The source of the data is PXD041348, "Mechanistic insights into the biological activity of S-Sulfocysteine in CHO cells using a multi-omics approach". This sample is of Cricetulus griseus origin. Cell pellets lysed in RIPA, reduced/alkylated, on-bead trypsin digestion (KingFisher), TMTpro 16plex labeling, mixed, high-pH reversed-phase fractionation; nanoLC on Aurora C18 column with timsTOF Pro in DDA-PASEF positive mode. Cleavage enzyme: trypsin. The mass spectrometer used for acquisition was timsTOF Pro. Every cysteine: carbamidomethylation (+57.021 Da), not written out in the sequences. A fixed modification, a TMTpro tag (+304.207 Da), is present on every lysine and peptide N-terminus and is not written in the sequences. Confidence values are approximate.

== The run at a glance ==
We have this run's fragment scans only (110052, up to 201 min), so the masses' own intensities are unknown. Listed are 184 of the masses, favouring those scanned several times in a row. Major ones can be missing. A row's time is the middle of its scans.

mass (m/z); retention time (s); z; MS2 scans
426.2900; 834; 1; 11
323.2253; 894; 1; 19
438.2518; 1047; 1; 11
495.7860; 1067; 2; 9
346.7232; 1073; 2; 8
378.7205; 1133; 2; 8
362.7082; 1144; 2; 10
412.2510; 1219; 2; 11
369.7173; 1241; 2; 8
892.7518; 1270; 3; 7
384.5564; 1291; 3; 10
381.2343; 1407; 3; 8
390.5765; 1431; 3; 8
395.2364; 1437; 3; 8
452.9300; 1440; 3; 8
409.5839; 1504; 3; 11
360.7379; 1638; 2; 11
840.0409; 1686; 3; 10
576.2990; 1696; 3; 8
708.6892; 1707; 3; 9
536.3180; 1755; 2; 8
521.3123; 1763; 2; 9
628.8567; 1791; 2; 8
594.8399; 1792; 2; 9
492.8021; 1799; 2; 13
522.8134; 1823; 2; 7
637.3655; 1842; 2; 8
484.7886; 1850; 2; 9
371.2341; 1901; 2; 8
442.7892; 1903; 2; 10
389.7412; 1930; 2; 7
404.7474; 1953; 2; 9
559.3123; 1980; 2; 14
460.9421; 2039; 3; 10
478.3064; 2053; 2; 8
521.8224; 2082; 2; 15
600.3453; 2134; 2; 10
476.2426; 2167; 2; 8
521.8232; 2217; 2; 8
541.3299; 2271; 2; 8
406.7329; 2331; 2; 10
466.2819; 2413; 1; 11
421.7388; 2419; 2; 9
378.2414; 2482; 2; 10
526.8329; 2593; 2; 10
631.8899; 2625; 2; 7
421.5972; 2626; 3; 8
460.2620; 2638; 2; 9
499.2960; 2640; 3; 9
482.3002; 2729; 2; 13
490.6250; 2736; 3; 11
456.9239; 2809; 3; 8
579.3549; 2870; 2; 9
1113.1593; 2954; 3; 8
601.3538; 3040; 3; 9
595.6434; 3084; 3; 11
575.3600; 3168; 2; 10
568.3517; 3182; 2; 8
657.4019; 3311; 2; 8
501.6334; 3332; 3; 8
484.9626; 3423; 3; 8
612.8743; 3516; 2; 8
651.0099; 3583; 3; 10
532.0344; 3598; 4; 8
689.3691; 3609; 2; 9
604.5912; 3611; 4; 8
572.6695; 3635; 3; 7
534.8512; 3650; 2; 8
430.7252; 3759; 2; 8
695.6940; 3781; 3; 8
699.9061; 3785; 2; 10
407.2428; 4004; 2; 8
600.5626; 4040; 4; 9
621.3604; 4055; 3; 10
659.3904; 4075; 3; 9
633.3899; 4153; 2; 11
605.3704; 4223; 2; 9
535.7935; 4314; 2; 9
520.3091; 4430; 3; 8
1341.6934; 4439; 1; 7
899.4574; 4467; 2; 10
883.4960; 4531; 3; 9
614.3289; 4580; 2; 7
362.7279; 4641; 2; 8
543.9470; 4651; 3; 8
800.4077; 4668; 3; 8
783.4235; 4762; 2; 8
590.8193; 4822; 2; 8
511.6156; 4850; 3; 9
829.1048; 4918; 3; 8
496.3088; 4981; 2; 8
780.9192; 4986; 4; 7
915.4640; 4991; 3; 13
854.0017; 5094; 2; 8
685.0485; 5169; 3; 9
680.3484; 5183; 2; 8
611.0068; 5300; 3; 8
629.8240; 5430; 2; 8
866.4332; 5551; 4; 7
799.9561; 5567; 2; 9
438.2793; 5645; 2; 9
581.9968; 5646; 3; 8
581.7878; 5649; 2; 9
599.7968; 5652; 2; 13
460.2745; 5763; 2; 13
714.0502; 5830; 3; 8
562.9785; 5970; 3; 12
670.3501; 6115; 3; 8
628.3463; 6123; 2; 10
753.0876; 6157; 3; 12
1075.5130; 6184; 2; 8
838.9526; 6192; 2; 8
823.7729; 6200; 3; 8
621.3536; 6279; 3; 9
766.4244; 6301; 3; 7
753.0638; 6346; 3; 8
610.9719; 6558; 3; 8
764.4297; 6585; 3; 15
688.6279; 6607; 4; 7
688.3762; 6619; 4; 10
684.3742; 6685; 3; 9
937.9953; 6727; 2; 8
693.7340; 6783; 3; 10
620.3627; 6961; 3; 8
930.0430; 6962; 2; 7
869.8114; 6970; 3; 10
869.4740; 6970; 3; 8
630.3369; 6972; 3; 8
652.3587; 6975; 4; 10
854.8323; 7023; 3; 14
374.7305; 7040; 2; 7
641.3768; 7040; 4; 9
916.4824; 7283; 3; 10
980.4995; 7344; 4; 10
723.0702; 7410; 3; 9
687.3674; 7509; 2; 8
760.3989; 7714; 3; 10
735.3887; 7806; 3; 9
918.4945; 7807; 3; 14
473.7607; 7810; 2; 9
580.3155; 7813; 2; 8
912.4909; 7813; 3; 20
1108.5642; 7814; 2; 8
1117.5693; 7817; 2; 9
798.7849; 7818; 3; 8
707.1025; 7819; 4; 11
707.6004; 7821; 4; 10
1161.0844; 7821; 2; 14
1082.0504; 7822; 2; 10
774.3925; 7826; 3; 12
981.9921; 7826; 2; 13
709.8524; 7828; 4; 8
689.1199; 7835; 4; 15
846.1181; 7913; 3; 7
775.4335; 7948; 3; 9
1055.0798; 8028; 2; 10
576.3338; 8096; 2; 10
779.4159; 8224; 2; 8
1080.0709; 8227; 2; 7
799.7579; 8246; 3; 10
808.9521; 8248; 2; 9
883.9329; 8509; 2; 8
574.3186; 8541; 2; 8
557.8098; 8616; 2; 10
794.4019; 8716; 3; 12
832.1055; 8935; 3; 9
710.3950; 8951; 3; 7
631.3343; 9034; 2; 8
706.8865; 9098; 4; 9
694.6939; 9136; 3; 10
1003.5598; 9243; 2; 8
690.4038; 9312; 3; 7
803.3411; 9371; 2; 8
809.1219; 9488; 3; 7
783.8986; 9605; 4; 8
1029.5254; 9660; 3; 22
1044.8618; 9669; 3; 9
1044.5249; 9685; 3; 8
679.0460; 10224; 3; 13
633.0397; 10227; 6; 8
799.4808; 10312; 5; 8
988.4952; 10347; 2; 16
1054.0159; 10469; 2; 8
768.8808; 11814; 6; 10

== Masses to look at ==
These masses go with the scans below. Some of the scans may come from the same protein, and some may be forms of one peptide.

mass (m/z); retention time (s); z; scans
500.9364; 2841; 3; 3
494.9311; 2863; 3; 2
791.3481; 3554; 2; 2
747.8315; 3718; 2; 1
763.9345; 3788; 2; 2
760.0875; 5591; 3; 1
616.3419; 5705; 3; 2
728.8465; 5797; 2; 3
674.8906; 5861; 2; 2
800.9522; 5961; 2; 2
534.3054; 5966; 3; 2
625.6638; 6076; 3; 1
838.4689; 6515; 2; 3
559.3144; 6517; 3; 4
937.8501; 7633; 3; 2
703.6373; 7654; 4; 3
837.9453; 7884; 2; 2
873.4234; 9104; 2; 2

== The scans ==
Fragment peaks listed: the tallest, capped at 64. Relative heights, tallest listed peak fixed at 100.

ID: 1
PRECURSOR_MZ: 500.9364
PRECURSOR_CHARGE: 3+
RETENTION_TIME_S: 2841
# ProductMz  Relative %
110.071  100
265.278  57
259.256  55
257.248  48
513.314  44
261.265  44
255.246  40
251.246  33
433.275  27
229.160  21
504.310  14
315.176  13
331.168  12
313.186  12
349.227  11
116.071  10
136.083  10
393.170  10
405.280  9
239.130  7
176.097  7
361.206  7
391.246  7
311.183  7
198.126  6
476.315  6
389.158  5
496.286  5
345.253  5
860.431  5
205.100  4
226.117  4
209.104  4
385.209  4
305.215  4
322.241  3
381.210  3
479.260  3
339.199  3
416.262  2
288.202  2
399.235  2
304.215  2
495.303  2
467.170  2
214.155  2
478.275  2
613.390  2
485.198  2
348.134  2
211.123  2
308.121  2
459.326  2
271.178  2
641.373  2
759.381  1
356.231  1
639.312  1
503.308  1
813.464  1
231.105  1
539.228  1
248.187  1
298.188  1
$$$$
Explained peaks: 110.071 is Imm-H, 513.314 is y4, 433.275 is b1, 504.310 is b2, 405.280 is a1, 476.315 is a2, 496.286 is y4-NH3, 860.431 is y7, 305.215 is tag ion, 416.262 is y3, 288.202 is y2, 399.235 is y3-NH3, 495.303 is y4-H2O, 271.178 is y2-NH3, 641.373 is b3, 759.381 is y6
First choice: QAHTMDPQLR - 99%
Source protein: Fatty acid synthase (Fasn, G3GXD7)

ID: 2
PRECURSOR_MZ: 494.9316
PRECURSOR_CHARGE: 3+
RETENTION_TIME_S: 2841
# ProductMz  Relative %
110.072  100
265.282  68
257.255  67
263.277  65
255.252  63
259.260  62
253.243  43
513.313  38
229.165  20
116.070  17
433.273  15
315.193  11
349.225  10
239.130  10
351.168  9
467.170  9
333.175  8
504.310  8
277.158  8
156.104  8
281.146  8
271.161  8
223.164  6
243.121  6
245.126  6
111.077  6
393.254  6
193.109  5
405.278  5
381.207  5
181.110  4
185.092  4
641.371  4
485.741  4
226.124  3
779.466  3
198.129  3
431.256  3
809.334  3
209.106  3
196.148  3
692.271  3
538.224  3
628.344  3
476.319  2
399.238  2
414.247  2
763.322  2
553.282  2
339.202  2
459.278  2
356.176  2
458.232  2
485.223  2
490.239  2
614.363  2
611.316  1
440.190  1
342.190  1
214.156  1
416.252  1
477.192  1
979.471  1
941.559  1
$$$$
Explained peaks: no assignments
First choice: no confident match

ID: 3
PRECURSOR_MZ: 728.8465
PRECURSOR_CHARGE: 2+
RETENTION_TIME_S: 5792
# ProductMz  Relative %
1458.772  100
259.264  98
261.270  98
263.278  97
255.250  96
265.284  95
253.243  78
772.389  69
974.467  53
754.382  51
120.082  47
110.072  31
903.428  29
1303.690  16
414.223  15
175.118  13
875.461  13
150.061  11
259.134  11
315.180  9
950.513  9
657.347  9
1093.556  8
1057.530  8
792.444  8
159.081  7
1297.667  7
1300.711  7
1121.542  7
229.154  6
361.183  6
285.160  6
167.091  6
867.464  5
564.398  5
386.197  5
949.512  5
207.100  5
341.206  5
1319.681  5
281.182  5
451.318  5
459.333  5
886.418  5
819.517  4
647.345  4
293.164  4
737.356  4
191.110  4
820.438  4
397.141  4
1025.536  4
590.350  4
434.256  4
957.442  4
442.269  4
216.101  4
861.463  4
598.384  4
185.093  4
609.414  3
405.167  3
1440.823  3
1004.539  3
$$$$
Explained peaks: 772.389 is b4, 974.467 is b6, 754.382 is b4-H2O, 120.082 is Imm-F, 110.072 is Imm-H, 903.428 is b5, 150.061 is y1, 1121.542 is b7, 886.418 is b5-NH3, 957.442 is b6-NH3, 442.269 is b1
First choice: HSQDMAFVSM - 98%
Source protein: Fatty acid synthase (Fasn, G3GXD7)

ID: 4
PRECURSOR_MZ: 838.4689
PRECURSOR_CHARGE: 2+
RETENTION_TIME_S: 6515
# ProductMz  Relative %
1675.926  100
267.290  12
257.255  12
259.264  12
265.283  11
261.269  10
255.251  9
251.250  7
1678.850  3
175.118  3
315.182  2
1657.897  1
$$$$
Explained peaks: 1675.926 is precursor, 175.118 is y1
First choice: TAEAVQGLLEQGR - 60%; something unlisted - 40%
Source protein: Fatty acid synthase (Fasn, G3GXD7), if the peptide is right

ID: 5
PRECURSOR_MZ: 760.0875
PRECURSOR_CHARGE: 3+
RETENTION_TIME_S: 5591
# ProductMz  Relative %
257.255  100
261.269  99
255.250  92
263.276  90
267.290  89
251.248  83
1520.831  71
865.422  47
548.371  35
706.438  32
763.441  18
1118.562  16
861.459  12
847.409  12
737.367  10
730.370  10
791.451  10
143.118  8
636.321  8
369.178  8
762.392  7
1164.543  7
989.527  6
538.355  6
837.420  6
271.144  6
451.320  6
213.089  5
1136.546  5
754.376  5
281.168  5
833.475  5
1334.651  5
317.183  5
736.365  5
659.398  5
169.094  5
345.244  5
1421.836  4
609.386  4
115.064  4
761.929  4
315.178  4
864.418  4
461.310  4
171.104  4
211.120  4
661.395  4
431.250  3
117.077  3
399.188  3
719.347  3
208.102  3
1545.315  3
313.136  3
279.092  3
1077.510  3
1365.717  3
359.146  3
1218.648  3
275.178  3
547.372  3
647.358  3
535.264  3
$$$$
Explained peaks: 706.438 is y4, 1118.562 is b8, 861.459 is b6, 762.392 is b5, 989.527 is b7, 538.355 is y2, 451.320 is y1, 609.386 is y3, 461.310 is b2, 647.358 is b4
First choice: GVEGDVQEVQQVPASK - 90%
Source protein: Fatty acid synthase (Fasn, G3GXD7)

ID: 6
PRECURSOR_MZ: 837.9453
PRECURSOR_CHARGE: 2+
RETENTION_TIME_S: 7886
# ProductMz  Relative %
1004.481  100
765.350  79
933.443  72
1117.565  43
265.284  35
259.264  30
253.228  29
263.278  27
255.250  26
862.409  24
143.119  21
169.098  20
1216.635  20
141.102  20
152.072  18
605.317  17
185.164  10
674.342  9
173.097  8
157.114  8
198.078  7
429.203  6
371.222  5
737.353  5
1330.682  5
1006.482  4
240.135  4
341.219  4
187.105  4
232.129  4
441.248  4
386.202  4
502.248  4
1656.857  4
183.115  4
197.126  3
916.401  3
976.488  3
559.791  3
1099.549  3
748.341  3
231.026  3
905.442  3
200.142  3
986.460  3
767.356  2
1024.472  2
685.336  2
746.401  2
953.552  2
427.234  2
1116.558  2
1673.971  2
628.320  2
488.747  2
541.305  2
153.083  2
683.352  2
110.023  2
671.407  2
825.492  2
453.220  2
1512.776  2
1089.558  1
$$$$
Explained peaks: 1004.481 is b7, 765.350 is b4, 933.443 is b6, 1117.565 is b8, 862.409 is b5, 169.098 is int(PA), 1216.635 is b9, 141.102 is int(PA-CO), 605.317 is b3, 737.353 is a4, 1330.682 is b11, 240.135 is int(PAA), 341.219 is int(ALVG), 232.129 is y2, 916.401 is b6-NH3, 976.488 is a7, 1099.549 is b8-H2O, 905.442 is a6, 986.460 is b7-H2O, 541.305 is y6-NH3, 671.407 is y7
First choice: NGECPAALVGGINV - 99%
Source protein: Fatty acid synthase (Fasn, G3GXD7)

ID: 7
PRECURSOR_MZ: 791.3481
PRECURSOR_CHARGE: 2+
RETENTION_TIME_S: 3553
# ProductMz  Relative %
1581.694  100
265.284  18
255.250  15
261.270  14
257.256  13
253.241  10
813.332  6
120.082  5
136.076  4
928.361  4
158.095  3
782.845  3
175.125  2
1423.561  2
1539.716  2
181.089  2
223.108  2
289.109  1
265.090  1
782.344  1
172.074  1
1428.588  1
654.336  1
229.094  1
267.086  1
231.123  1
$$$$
Explained peaks: 1581.694 is precursor, 813.332 is y7, 120.082 is Imm-F, 136.076 is Imm-Y, 928.361 is y8, 158.095 is y1-NH3, 782.845 is precursor-NH3++, 782.344 is precursor-H2O++, 654.336 is b3
First choice: SFDDSGNGYCR - 60%; something unlisted - 40%
Source protein: Fatty acid synthase (Fasn, G3GXD7), if the peptide is right

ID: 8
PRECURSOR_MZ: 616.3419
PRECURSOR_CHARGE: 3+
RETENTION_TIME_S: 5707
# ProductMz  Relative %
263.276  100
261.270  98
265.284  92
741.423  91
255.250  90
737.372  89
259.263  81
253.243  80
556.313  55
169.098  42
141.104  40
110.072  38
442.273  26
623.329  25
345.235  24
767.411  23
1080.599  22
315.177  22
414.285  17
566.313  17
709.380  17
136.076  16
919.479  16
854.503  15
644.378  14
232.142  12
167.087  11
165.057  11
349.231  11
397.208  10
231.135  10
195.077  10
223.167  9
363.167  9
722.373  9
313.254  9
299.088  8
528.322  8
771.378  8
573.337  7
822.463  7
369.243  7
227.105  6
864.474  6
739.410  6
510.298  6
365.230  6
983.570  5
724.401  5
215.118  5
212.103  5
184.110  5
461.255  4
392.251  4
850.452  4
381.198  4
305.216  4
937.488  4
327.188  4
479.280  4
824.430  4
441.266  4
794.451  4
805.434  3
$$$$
Explained peaks: 741.423 is y7, 556.313 is b2, 110.072 is Imm-H, 442.273 is b1, 767.411 is b4, 1080.599 is y10, 414.285 is a1, 854.503 is y8, 644.378 is y6, 232.142 is y2, 528.322 is a2, 573.337 is y5, 864.474 is b5, 983.570 is y9, 724.401 is y7-NH3, 215.118 is y2-NH3, 305.216 is tag ion, 327.188 is b3++
First choice: HNPNPEIPALLDGR - 99%
Source protein: Fatty acid synthase (Fasn, G3GXD7)

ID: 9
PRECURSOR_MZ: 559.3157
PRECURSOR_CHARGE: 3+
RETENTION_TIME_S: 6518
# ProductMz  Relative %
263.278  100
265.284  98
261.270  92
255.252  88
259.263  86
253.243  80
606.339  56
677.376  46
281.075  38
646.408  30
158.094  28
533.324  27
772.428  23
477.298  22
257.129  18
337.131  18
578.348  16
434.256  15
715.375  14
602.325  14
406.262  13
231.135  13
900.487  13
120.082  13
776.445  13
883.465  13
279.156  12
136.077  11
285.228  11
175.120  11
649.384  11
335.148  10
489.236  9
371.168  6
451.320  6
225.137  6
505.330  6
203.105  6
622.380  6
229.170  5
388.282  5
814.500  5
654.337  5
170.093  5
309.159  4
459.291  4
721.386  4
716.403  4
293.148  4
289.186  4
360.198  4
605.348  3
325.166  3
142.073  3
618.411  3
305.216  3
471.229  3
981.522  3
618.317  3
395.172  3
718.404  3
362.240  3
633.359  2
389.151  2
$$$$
Explained peaks: 606.339 is b3, 677.376 is b4, 158.094 is y1-NH3, 772.428 is y7, 477.298 is b2, 578.348 is a3, 602.325 is y5, 406.262 is b1, 900.487 is y8, 776.445 is b5, 883.465 is y8-NH3, 175.120 is y1, 649.384 is a4, 489.236 is y4, 459.291 is b2-H2O, 360.198 is y3, 305.216 is tag ion, 471.229 is y4-H2O
First choice: TAEAVQGLLEQGR - 99%
Source protein: Fatty acid synthase (Fasn, G3GXD7)

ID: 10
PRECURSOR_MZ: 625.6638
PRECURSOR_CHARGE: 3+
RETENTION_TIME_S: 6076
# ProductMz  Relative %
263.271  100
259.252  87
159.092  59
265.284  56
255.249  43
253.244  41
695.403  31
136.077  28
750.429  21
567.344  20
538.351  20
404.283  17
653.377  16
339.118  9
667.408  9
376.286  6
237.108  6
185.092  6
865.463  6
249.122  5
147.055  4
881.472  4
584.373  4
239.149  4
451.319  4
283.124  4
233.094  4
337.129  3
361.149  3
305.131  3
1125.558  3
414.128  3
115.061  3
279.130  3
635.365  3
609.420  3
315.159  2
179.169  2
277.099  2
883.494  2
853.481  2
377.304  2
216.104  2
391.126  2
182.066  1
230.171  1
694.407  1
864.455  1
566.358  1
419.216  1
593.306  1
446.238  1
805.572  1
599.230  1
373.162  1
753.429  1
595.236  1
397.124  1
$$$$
Explained peaks: 159.092 is Imm-W, 695.403 is b3, 136.077 is Imm-Y, 750.429 is y4, 567.344 is b2, 538.351 is y2, 404.283 is b1, 653.377 is y3, 667.408 is a3, 376.286 is a1, 865.463 is y5, 451.319 is y1, 1125.558 is b6, 635.365 is y3-H2O, 864.455 is b4-NH3
First choice: VYQWEDPDSK - 99%
Source protein: Fatty acid synthase (Fasn, G3GXD7)

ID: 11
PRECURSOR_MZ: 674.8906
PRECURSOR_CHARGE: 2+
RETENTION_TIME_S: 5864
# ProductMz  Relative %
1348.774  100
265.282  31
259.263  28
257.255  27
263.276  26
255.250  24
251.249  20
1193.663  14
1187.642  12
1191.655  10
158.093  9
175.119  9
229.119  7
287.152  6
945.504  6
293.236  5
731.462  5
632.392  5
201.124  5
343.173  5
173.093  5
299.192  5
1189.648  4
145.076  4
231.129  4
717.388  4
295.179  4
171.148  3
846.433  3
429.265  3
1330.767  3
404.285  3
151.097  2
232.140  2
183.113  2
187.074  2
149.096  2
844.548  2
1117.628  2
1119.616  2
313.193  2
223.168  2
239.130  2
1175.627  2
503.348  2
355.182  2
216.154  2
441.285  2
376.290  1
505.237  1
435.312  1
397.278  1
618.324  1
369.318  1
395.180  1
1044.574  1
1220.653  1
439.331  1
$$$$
Explained peaks: 1348.774 is precursor, 158.093 is y1-NH3, 175.119 is y1, 945.504 is y9, 731.462 is b4, 632.392 is b3, 343.173 is y3-H2O, 717.388 is y7, 846.433 is y8, 404.285 is b1, 232.140 is y2, 844.548 is b5, 1117.628 is b8, 503.348 is b2, 376.290 is a1, 505.237 is y5, 618.324 is y6
First choice: VVEVLSGEGR - 90%
Source protein: Fatty acid synthase (Fasn, G3GXD7)

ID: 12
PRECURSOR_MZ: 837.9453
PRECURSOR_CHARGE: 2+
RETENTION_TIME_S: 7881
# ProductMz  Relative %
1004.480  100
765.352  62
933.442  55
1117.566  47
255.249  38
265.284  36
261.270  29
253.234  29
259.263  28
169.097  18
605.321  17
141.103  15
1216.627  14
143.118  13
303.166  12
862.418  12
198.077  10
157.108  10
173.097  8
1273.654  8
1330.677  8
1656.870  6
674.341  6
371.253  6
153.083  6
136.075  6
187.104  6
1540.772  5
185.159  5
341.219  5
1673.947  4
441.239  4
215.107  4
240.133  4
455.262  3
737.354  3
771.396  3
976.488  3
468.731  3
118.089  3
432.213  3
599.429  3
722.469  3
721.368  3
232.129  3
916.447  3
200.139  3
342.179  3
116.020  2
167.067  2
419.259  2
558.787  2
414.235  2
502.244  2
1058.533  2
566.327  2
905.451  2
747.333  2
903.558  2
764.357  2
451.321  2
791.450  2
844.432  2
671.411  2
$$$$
The same precursor as scan 6 and at about the same time. Recurring here: scan 6's b4, b6, b7, b8, b9, b11, y2 and y7.
Explained peaks: 1004.480 is b7, 765.352 is b4, 933.442 is b6, 1117.566 is b8, 169.097 is int(PA), 605.321 is b3, 141.103 is int(PA-CO), 1216.627 is b9, 1273.654 is b10, 1330.677 is b11, 1540.772 is b13-NH3, 341.219 is int(ALVG), 240.133 is int(PAA), 737.354 is a4, 976.488 is a7, 232.129 is y2, 342.179 is int(GGIN), 419.259 is b1, 905.451 is a6, 671.411 is y7
First choice: NGECPAALVGGINV - 99%
Source protein: Fatty acid synthase (Fasn, G3GXD7)

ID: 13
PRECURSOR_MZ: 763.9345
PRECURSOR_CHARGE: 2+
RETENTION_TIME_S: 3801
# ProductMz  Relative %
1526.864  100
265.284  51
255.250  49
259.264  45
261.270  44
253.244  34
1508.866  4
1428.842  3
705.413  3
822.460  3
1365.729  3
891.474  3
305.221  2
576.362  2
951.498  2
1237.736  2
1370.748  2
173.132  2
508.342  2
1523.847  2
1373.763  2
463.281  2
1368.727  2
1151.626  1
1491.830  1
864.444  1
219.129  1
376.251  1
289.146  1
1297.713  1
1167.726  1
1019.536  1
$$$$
Explained peaks: 1526.864 is precursor, 705.413 is b4, 822.460 is y5, 891.474 is b6, 576.362 is b3, 951.498 is y6, 508.342 is y2, 463.281 is b2, 1151.626 is y8, 376.251 is b1, 1019.536 is b7
First choice: ASLEGEQGK - 85%; something unlisted - 15%
Source protein: Fatty acid synthase (Fasn, G3GXD7)

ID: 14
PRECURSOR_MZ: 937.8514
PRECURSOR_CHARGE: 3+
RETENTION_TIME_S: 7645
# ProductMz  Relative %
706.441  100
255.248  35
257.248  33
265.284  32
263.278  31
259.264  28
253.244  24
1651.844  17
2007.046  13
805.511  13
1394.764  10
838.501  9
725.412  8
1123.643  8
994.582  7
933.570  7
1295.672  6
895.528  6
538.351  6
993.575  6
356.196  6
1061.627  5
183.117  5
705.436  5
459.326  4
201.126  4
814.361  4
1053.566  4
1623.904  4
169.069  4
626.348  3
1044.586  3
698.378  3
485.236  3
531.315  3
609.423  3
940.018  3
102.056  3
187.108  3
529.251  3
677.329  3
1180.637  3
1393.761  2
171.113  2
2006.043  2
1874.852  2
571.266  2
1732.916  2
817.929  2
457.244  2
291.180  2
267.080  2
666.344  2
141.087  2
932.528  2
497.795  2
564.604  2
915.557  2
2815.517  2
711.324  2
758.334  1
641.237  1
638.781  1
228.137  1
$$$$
Compared with scan 5, this peptide measures about 533.29 Da heavier. Shared peaks include scan 5's y2 and y4. Shifted by that mass: that scan's b2 to 994.582 (b7 here), b4 to 1180.637 (b9 here), b5 to 1295.672 (b10 here), b6 to 1394.764 (b11 here), b8 to 1651.844 (b13 here).
Explained peaks: 706.441 is y4, 1651.844 is b13, 2007.046 is b16, 805.511 is y5, 1394.764 is b11, 838.501 is b5, 725.412 is b4, 1123.643 is b8, 994.582 is b7, 933.570 is y6, 1295.672 is b10, 895.528 is b6, 538.351 is y2, 1061.627 is y7, 626.348 is b3, 1044.586 is y7-NH3, 485.236 is int(QEVQ), 531.315 is y7++, 102.056 is Imm-E, 1180.637 is b9, 171.113 is int(LG), 1732.916 is b14-H2O, 915.557 is y6-H2O
First choice: GYTVLGVEGDVQEVQQVPASK - 99%
Source protein: Fatty acid synthase (Fasn, G3GXD7)

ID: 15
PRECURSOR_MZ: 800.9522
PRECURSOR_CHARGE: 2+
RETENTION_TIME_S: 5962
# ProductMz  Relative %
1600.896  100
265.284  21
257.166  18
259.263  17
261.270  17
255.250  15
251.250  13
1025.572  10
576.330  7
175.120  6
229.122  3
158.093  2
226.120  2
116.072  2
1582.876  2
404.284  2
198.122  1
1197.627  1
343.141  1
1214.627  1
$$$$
Explained peaks: 1600.896 is precursor, 1025.572 is y9, 576.330 is b3, 175.120 is y1, 158.093 is y1-NH3, 404.284 is b1, 1197.627 is y11, 1214.627 is b9
First choice: VGDPQELNGIVR - 90%
Source protein: Fatty acid synthase (Fasn, G3GXD7)

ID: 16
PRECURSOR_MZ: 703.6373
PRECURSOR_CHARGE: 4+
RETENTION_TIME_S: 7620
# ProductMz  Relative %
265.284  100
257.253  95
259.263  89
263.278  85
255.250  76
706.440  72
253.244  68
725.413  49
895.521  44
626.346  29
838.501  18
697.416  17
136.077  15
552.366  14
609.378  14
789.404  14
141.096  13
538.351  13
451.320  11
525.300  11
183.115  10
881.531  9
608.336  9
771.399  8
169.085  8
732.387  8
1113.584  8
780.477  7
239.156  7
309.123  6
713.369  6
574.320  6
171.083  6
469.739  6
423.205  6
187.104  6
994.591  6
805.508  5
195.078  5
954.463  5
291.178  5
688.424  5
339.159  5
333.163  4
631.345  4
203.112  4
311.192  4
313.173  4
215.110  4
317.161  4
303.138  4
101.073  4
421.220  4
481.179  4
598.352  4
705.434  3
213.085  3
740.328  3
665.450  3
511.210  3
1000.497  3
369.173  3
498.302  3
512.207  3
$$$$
Same neutral mass as scan 14, at another charge and at about the same time. Recurring here: scan 14's b3, b4, b5, b6, b7, y2, y4 and y5.
Explained peaks: 706.440 is y4, 725.413 is b4, 895.521 is b6, 626.346 is b3, 838.501 is b5, 697.416 is a4, 136.077 is Imm-Y, 538.351 is y2, 451.320 is y1, 525.300 is b2, 608.336 is b3-H2O, 994.591 is b7, 805.508 is y5, 688.424 is y4-H2O, 598.352 is a3
First choice: GYTVLGVEGDVQEVQQVPASK - 99%
Source protein: Fatty acid synthase (Fasn, G3GXD7)

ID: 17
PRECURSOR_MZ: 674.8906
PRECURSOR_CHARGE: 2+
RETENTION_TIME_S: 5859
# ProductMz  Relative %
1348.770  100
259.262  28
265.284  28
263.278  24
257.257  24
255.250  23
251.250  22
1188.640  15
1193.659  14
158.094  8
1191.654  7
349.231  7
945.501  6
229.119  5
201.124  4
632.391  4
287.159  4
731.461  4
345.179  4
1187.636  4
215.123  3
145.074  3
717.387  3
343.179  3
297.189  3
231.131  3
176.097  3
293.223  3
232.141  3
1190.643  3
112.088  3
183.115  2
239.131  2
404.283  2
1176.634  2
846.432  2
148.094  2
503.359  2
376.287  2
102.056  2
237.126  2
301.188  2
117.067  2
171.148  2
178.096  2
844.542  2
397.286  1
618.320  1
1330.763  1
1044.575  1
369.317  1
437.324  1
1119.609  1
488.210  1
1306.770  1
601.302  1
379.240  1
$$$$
Same precursor as scan 11 and at about the same time. Shared peaks include scan 11's b3, b4, b5, y2, y6, y7, y8 and y9.
Explained peaks: 1348.770 is precursor, 158.094 is y1-NH3, 945.501 is y9, 632.391 is b3, 731.461 is b4, 717.387 is y7, 232.141 is y2, 112.088 is Imm-R-NH3, 404.283 is b1, 846.432 is y8, 376.287 is a1, 102.056 is Imm-E, 844.542 is b5, 618.320 is y6, 488.210 is y5-NH3, 601.302 is y6-NH3
First choice: VVEVLSGEGR - 90%
Source protein: Fatty acid synthase (Fasn, G3GXD7)

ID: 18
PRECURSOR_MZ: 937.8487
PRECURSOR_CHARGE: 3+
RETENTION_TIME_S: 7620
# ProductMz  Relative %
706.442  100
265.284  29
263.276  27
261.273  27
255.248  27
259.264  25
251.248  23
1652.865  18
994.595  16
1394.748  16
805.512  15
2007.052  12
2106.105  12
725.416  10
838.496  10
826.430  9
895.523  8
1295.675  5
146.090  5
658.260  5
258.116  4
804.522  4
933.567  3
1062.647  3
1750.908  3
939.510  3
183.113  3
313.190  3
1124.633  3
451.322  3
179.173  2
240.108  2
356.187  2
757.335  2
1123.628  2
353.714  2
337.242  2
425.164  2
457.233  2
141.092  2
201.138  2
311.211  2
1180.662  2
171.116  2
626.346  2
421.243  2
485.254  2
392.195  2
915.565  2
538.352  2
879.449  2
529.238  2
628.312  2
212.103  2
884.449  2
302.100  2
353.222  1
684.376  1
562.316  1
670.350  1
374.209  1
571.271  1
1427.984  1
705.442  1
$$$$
Same neutral mass as scan 16, in a different charge state and at about the same time. The peaks in common include that scan's b4, b5, b6, b7, y1, y2, y4 and y5.
Explained peaks: 706.442 is y4, 994.595 is b7, 1394.748 is b11, 805.512 is y5, 2007.052 is b16, 2106.105 is b17, 725.416 is b4, 838.496 is b5, 895.523 is b6, 1295.675 is b10, 933.567 is y6, 1750.908 is b14, 1124.633 is b8 iso1, 451.322 is y1, 1123.628 is b8, 1180.662 is b9, 626.346 is b3, 915.565 is y6-H2O, 538.352 is y2, 302.100 is int(EGD)
First choice: GYTVLGVEGDVQEVQQVPASK - 99%
Source protein: Fatty acid synthase (Fasn, G3GXD7)

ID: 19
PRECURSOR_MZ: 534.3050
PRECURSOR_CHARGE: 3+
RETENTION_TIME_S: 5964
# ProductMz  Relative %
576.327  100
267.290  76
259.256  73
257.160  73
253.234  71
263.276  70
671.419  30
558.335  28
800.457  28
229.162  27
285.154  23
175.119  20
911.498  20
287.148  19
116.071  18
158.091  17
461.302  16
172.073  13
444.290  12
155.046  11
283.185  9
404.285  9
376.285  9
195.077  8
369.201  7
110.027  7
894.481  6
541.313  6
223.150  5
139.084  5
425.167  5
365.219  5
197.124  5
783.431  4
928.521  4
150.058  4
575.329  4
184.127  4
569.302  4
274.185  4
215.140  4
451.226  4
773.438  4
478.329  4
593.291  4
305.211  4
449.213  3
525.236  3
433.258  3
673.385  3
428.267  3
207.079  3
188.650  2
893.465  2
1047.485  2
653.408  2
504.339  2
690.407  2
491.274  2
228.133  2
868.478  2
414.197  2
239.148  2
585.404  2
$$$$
The same neutral mass as scan 15, at another charge and at about the same time. Shared peaks include that scan's b1, b3 and y1.
Explained peaks: 576.327 is b3, 257.160 is y2-NH3, 671.419 is y6, 558.335 is y5, 800.457 is y7, 285.154 is int(LNG), 175.119 is y1, 911.498 is y8-NH3, 158.091 is y1-NH3, 461.302 is b2, 172.073 is int(NG), 444.290 is y4, 404.285 is b1, 376.285 is a1, 541.313 is y5-NH3, 783.431 is b5-H2O, 928.521 is y8, 274.185 is y2, 673.385 is b4, 228.133 is int(LN), 414.197 is int(ELNG)
First choice: VGDPQELNGIVR - 99%
Source protein: Fatty acid synthase (Fasn, G3GXD7)

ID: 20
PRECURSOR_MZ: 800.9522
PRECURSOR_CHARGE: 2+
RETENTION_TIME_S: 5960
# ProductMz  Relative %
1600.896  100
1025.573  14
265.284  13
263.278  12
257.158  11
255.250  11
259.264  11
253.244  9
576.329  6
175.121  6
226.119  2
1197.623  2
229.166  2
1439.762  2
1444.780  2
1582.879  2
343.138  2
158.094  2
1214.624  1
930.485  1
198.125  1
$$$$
Same precursor as scan 15 and at about the same time. The peaks in common include that scan's b3, b9, y1, y9 and y11.
Explained peaks: 1600.896 is precursor, 1025.573 is y9, 257.158 is y2-NH3, 576.329 is b3, 175.121 is y1, 1197.623 is y11, 158.094 is y1-NH3, 1214.624 is b9, 930.485 is b6
First choice: VGDPQELNGIVR - 90%
Source protein: Fatty acid synthase (Fasn, G3GXD7)

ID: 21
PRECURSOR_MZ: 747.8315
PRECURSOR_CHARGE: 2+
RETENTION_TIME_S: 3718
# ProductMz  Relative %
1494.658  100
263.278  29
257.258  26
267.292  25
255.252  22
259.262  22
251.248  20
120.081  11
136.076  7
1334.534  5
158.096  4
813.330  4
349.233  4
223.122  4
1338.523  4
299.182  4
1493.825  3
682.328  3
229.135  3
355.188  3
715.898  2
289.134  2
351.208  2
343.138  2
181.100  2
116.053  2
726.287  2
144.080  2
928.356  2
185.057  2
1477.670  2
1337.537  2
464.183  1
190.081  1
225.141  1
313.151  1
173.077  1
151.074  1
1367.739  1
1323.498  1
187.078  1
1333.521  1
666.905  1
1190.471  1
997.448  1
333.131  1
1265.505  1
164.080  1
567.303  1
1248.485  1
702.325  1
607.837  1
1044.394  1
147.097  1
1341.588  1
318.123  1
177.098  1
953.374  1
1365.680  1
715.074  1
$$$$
Explained peaks: 120.081 is Imm-F, 136.076 is Imm-Y, 813.330 is y7, 682.328 is b3, 726.287 is y6, 928.356 is y8, 997.448 is b7, 567.303 is b2, 318.123 is y2-NH3
First choice: FDDSGNGYCR - 70%; something unlisted - 30%
Source protein: Fatty acid synthase (Fasn, G3GXD7), if the peptide is right

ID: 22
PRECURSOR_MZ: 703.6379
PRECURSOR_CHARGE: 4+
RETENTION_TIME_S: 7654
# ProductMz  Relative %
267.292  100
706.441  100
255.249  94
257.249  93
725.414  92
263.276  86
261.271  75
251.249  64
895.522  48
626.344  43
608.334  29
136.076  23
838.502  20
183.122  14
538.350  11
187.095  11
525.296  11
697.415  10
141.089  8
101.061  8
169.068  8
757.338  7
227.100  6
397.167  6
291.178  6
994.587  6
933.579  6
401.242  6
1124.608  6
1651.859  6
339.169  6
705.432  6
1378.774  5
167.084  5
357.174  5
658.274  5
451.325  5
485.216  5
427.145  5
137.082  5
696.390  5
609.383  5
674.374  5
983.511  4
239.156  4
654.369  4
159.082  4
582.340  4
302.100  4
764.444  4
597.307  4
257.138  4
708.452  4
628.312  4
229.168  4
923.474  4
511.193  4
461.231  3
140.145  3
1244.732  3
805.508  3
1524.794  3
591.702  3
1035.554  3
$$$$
The same neutral mass as scan 18, at another charge. Recurring here: that scan's b5, b6, b7, y1, y2, y4, y5 and y6.
Explained peaks: 706.441 is y4, 725.414 is b4, 895.522 is b6, 626.344 is b3, 608.334 is b3-H2O, 136.076 is Imm-Y, 838.502 is b5, 538.350 is y2, 525.296 is b2, 697.415 is a4, 994.587 is b7, 933.579 is y6, 1651.859 is b13, 357.174 is int(VQE), 451.325 is y1, 609.383 is y3, 302.100 is int(EGD), 805.508 is y5, 1035.554 is y17-NH3++
First choice: GYTVLGVEGDVQEVQQVPASK - 99%
Source protein: Fatty acid synthase (Fasn, G3GXD7)

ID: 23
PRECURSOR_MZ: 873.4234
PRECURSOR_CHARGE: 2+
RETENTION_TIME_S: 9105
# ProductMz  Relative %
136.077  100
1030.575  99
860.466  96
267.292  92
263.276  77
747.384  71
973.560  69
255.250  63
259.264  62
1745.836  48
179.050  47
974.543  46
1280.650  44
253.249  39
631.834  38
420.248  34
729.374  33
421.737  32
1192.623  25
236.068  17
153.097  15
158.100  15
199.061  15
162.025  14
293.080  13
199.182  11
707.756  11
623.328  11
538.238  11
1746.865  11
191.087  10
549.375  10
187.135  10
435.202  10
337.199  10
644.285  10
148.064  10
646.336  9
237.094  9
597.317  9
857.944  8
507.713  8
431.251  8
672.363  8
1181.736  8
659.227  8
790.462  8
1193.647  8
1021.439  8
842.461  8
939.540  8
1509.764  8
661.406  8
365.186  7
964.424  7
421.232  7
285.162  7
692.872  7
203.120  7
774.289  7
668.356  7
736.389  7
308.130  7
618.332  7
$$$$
Explained peaks: 136.077 is Imm-Y, 1030.575 is b7, 860.466 is b5, 747.384 is b4, 973.560 is b6, 1745.836 is precursor, 179.050 is y1, 1280.650 is b9, 420.248 is b1, 729.374 is b4-H2O, 236.068 is y2, 646.336 is b3, 1193.647 is b8, 842.461 is b5-H2O, 618.332 is a3
First choice: DPETLLGYSMVGC - 99%
Source protein: Fatty acid synthase (Fasn, G3GXD7)

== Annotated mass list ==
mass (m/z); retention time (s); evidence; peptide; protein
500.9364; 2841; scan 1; QAHTMDPQLR; Fasn
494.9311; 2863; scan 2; no label; -
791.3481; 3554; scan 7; SFDDSGNGYCR (uncertain); Fasn, if the peptide is right
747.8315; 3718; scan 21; FDDSGNGYCR (uncertain); Fasn, if the peptide is right
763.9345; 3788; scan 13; ASLEGEQGK; Fasn
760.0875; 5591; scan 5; GVEGDVQEVQQVPASK; Fasn
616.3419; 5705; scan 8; HNPNPEIPALLDGR; Fasn
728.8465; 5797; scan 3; HSQDMAFVSM; Fasn
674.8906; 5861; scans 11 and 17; VVEVLSGEGR; Fasn
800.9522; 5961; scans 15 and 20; VGDPQELNGIVR; Fasn
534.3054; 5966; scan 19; VGDPQELNGIVR; Fasn
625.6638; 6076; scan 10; VYQWEDPDSK; Fasn
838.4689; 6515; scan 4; TAEAVQGLLEQGR (uncertain); Fasn, if the peptide is right
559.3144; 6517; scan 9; TAEAVQGLLEQGR; Fasn
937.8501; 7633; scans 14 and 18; GYTVLGVEGDVQEVQQVPASK; Fasn
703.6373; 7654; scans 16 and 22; GYTVLGVEGDVQEVQQVPASK; Fasn
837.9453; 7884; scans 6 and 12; NGECPAALVGGINV; Fasn
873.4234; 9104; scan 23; DPETLLGYSMVGC; Fasn

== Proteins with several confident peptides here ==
- Scans 1, 3, 5, 6, 8, 9, 10, 11, 12, 13, 14, 15, 16, 17, 18, 19, 20, 22 and 23: 12 peptides of Fatty acid synthase (Fasn, G3GXD7). These scans cover residues 71-80, 123-135, 177-190, 299-310, 360-373, 430-442, 444-453, 469-489, 958-967, 1012-1020 and 1237-1246 of its 2503 residues. Scans 4, 7 and 21 may belong here too.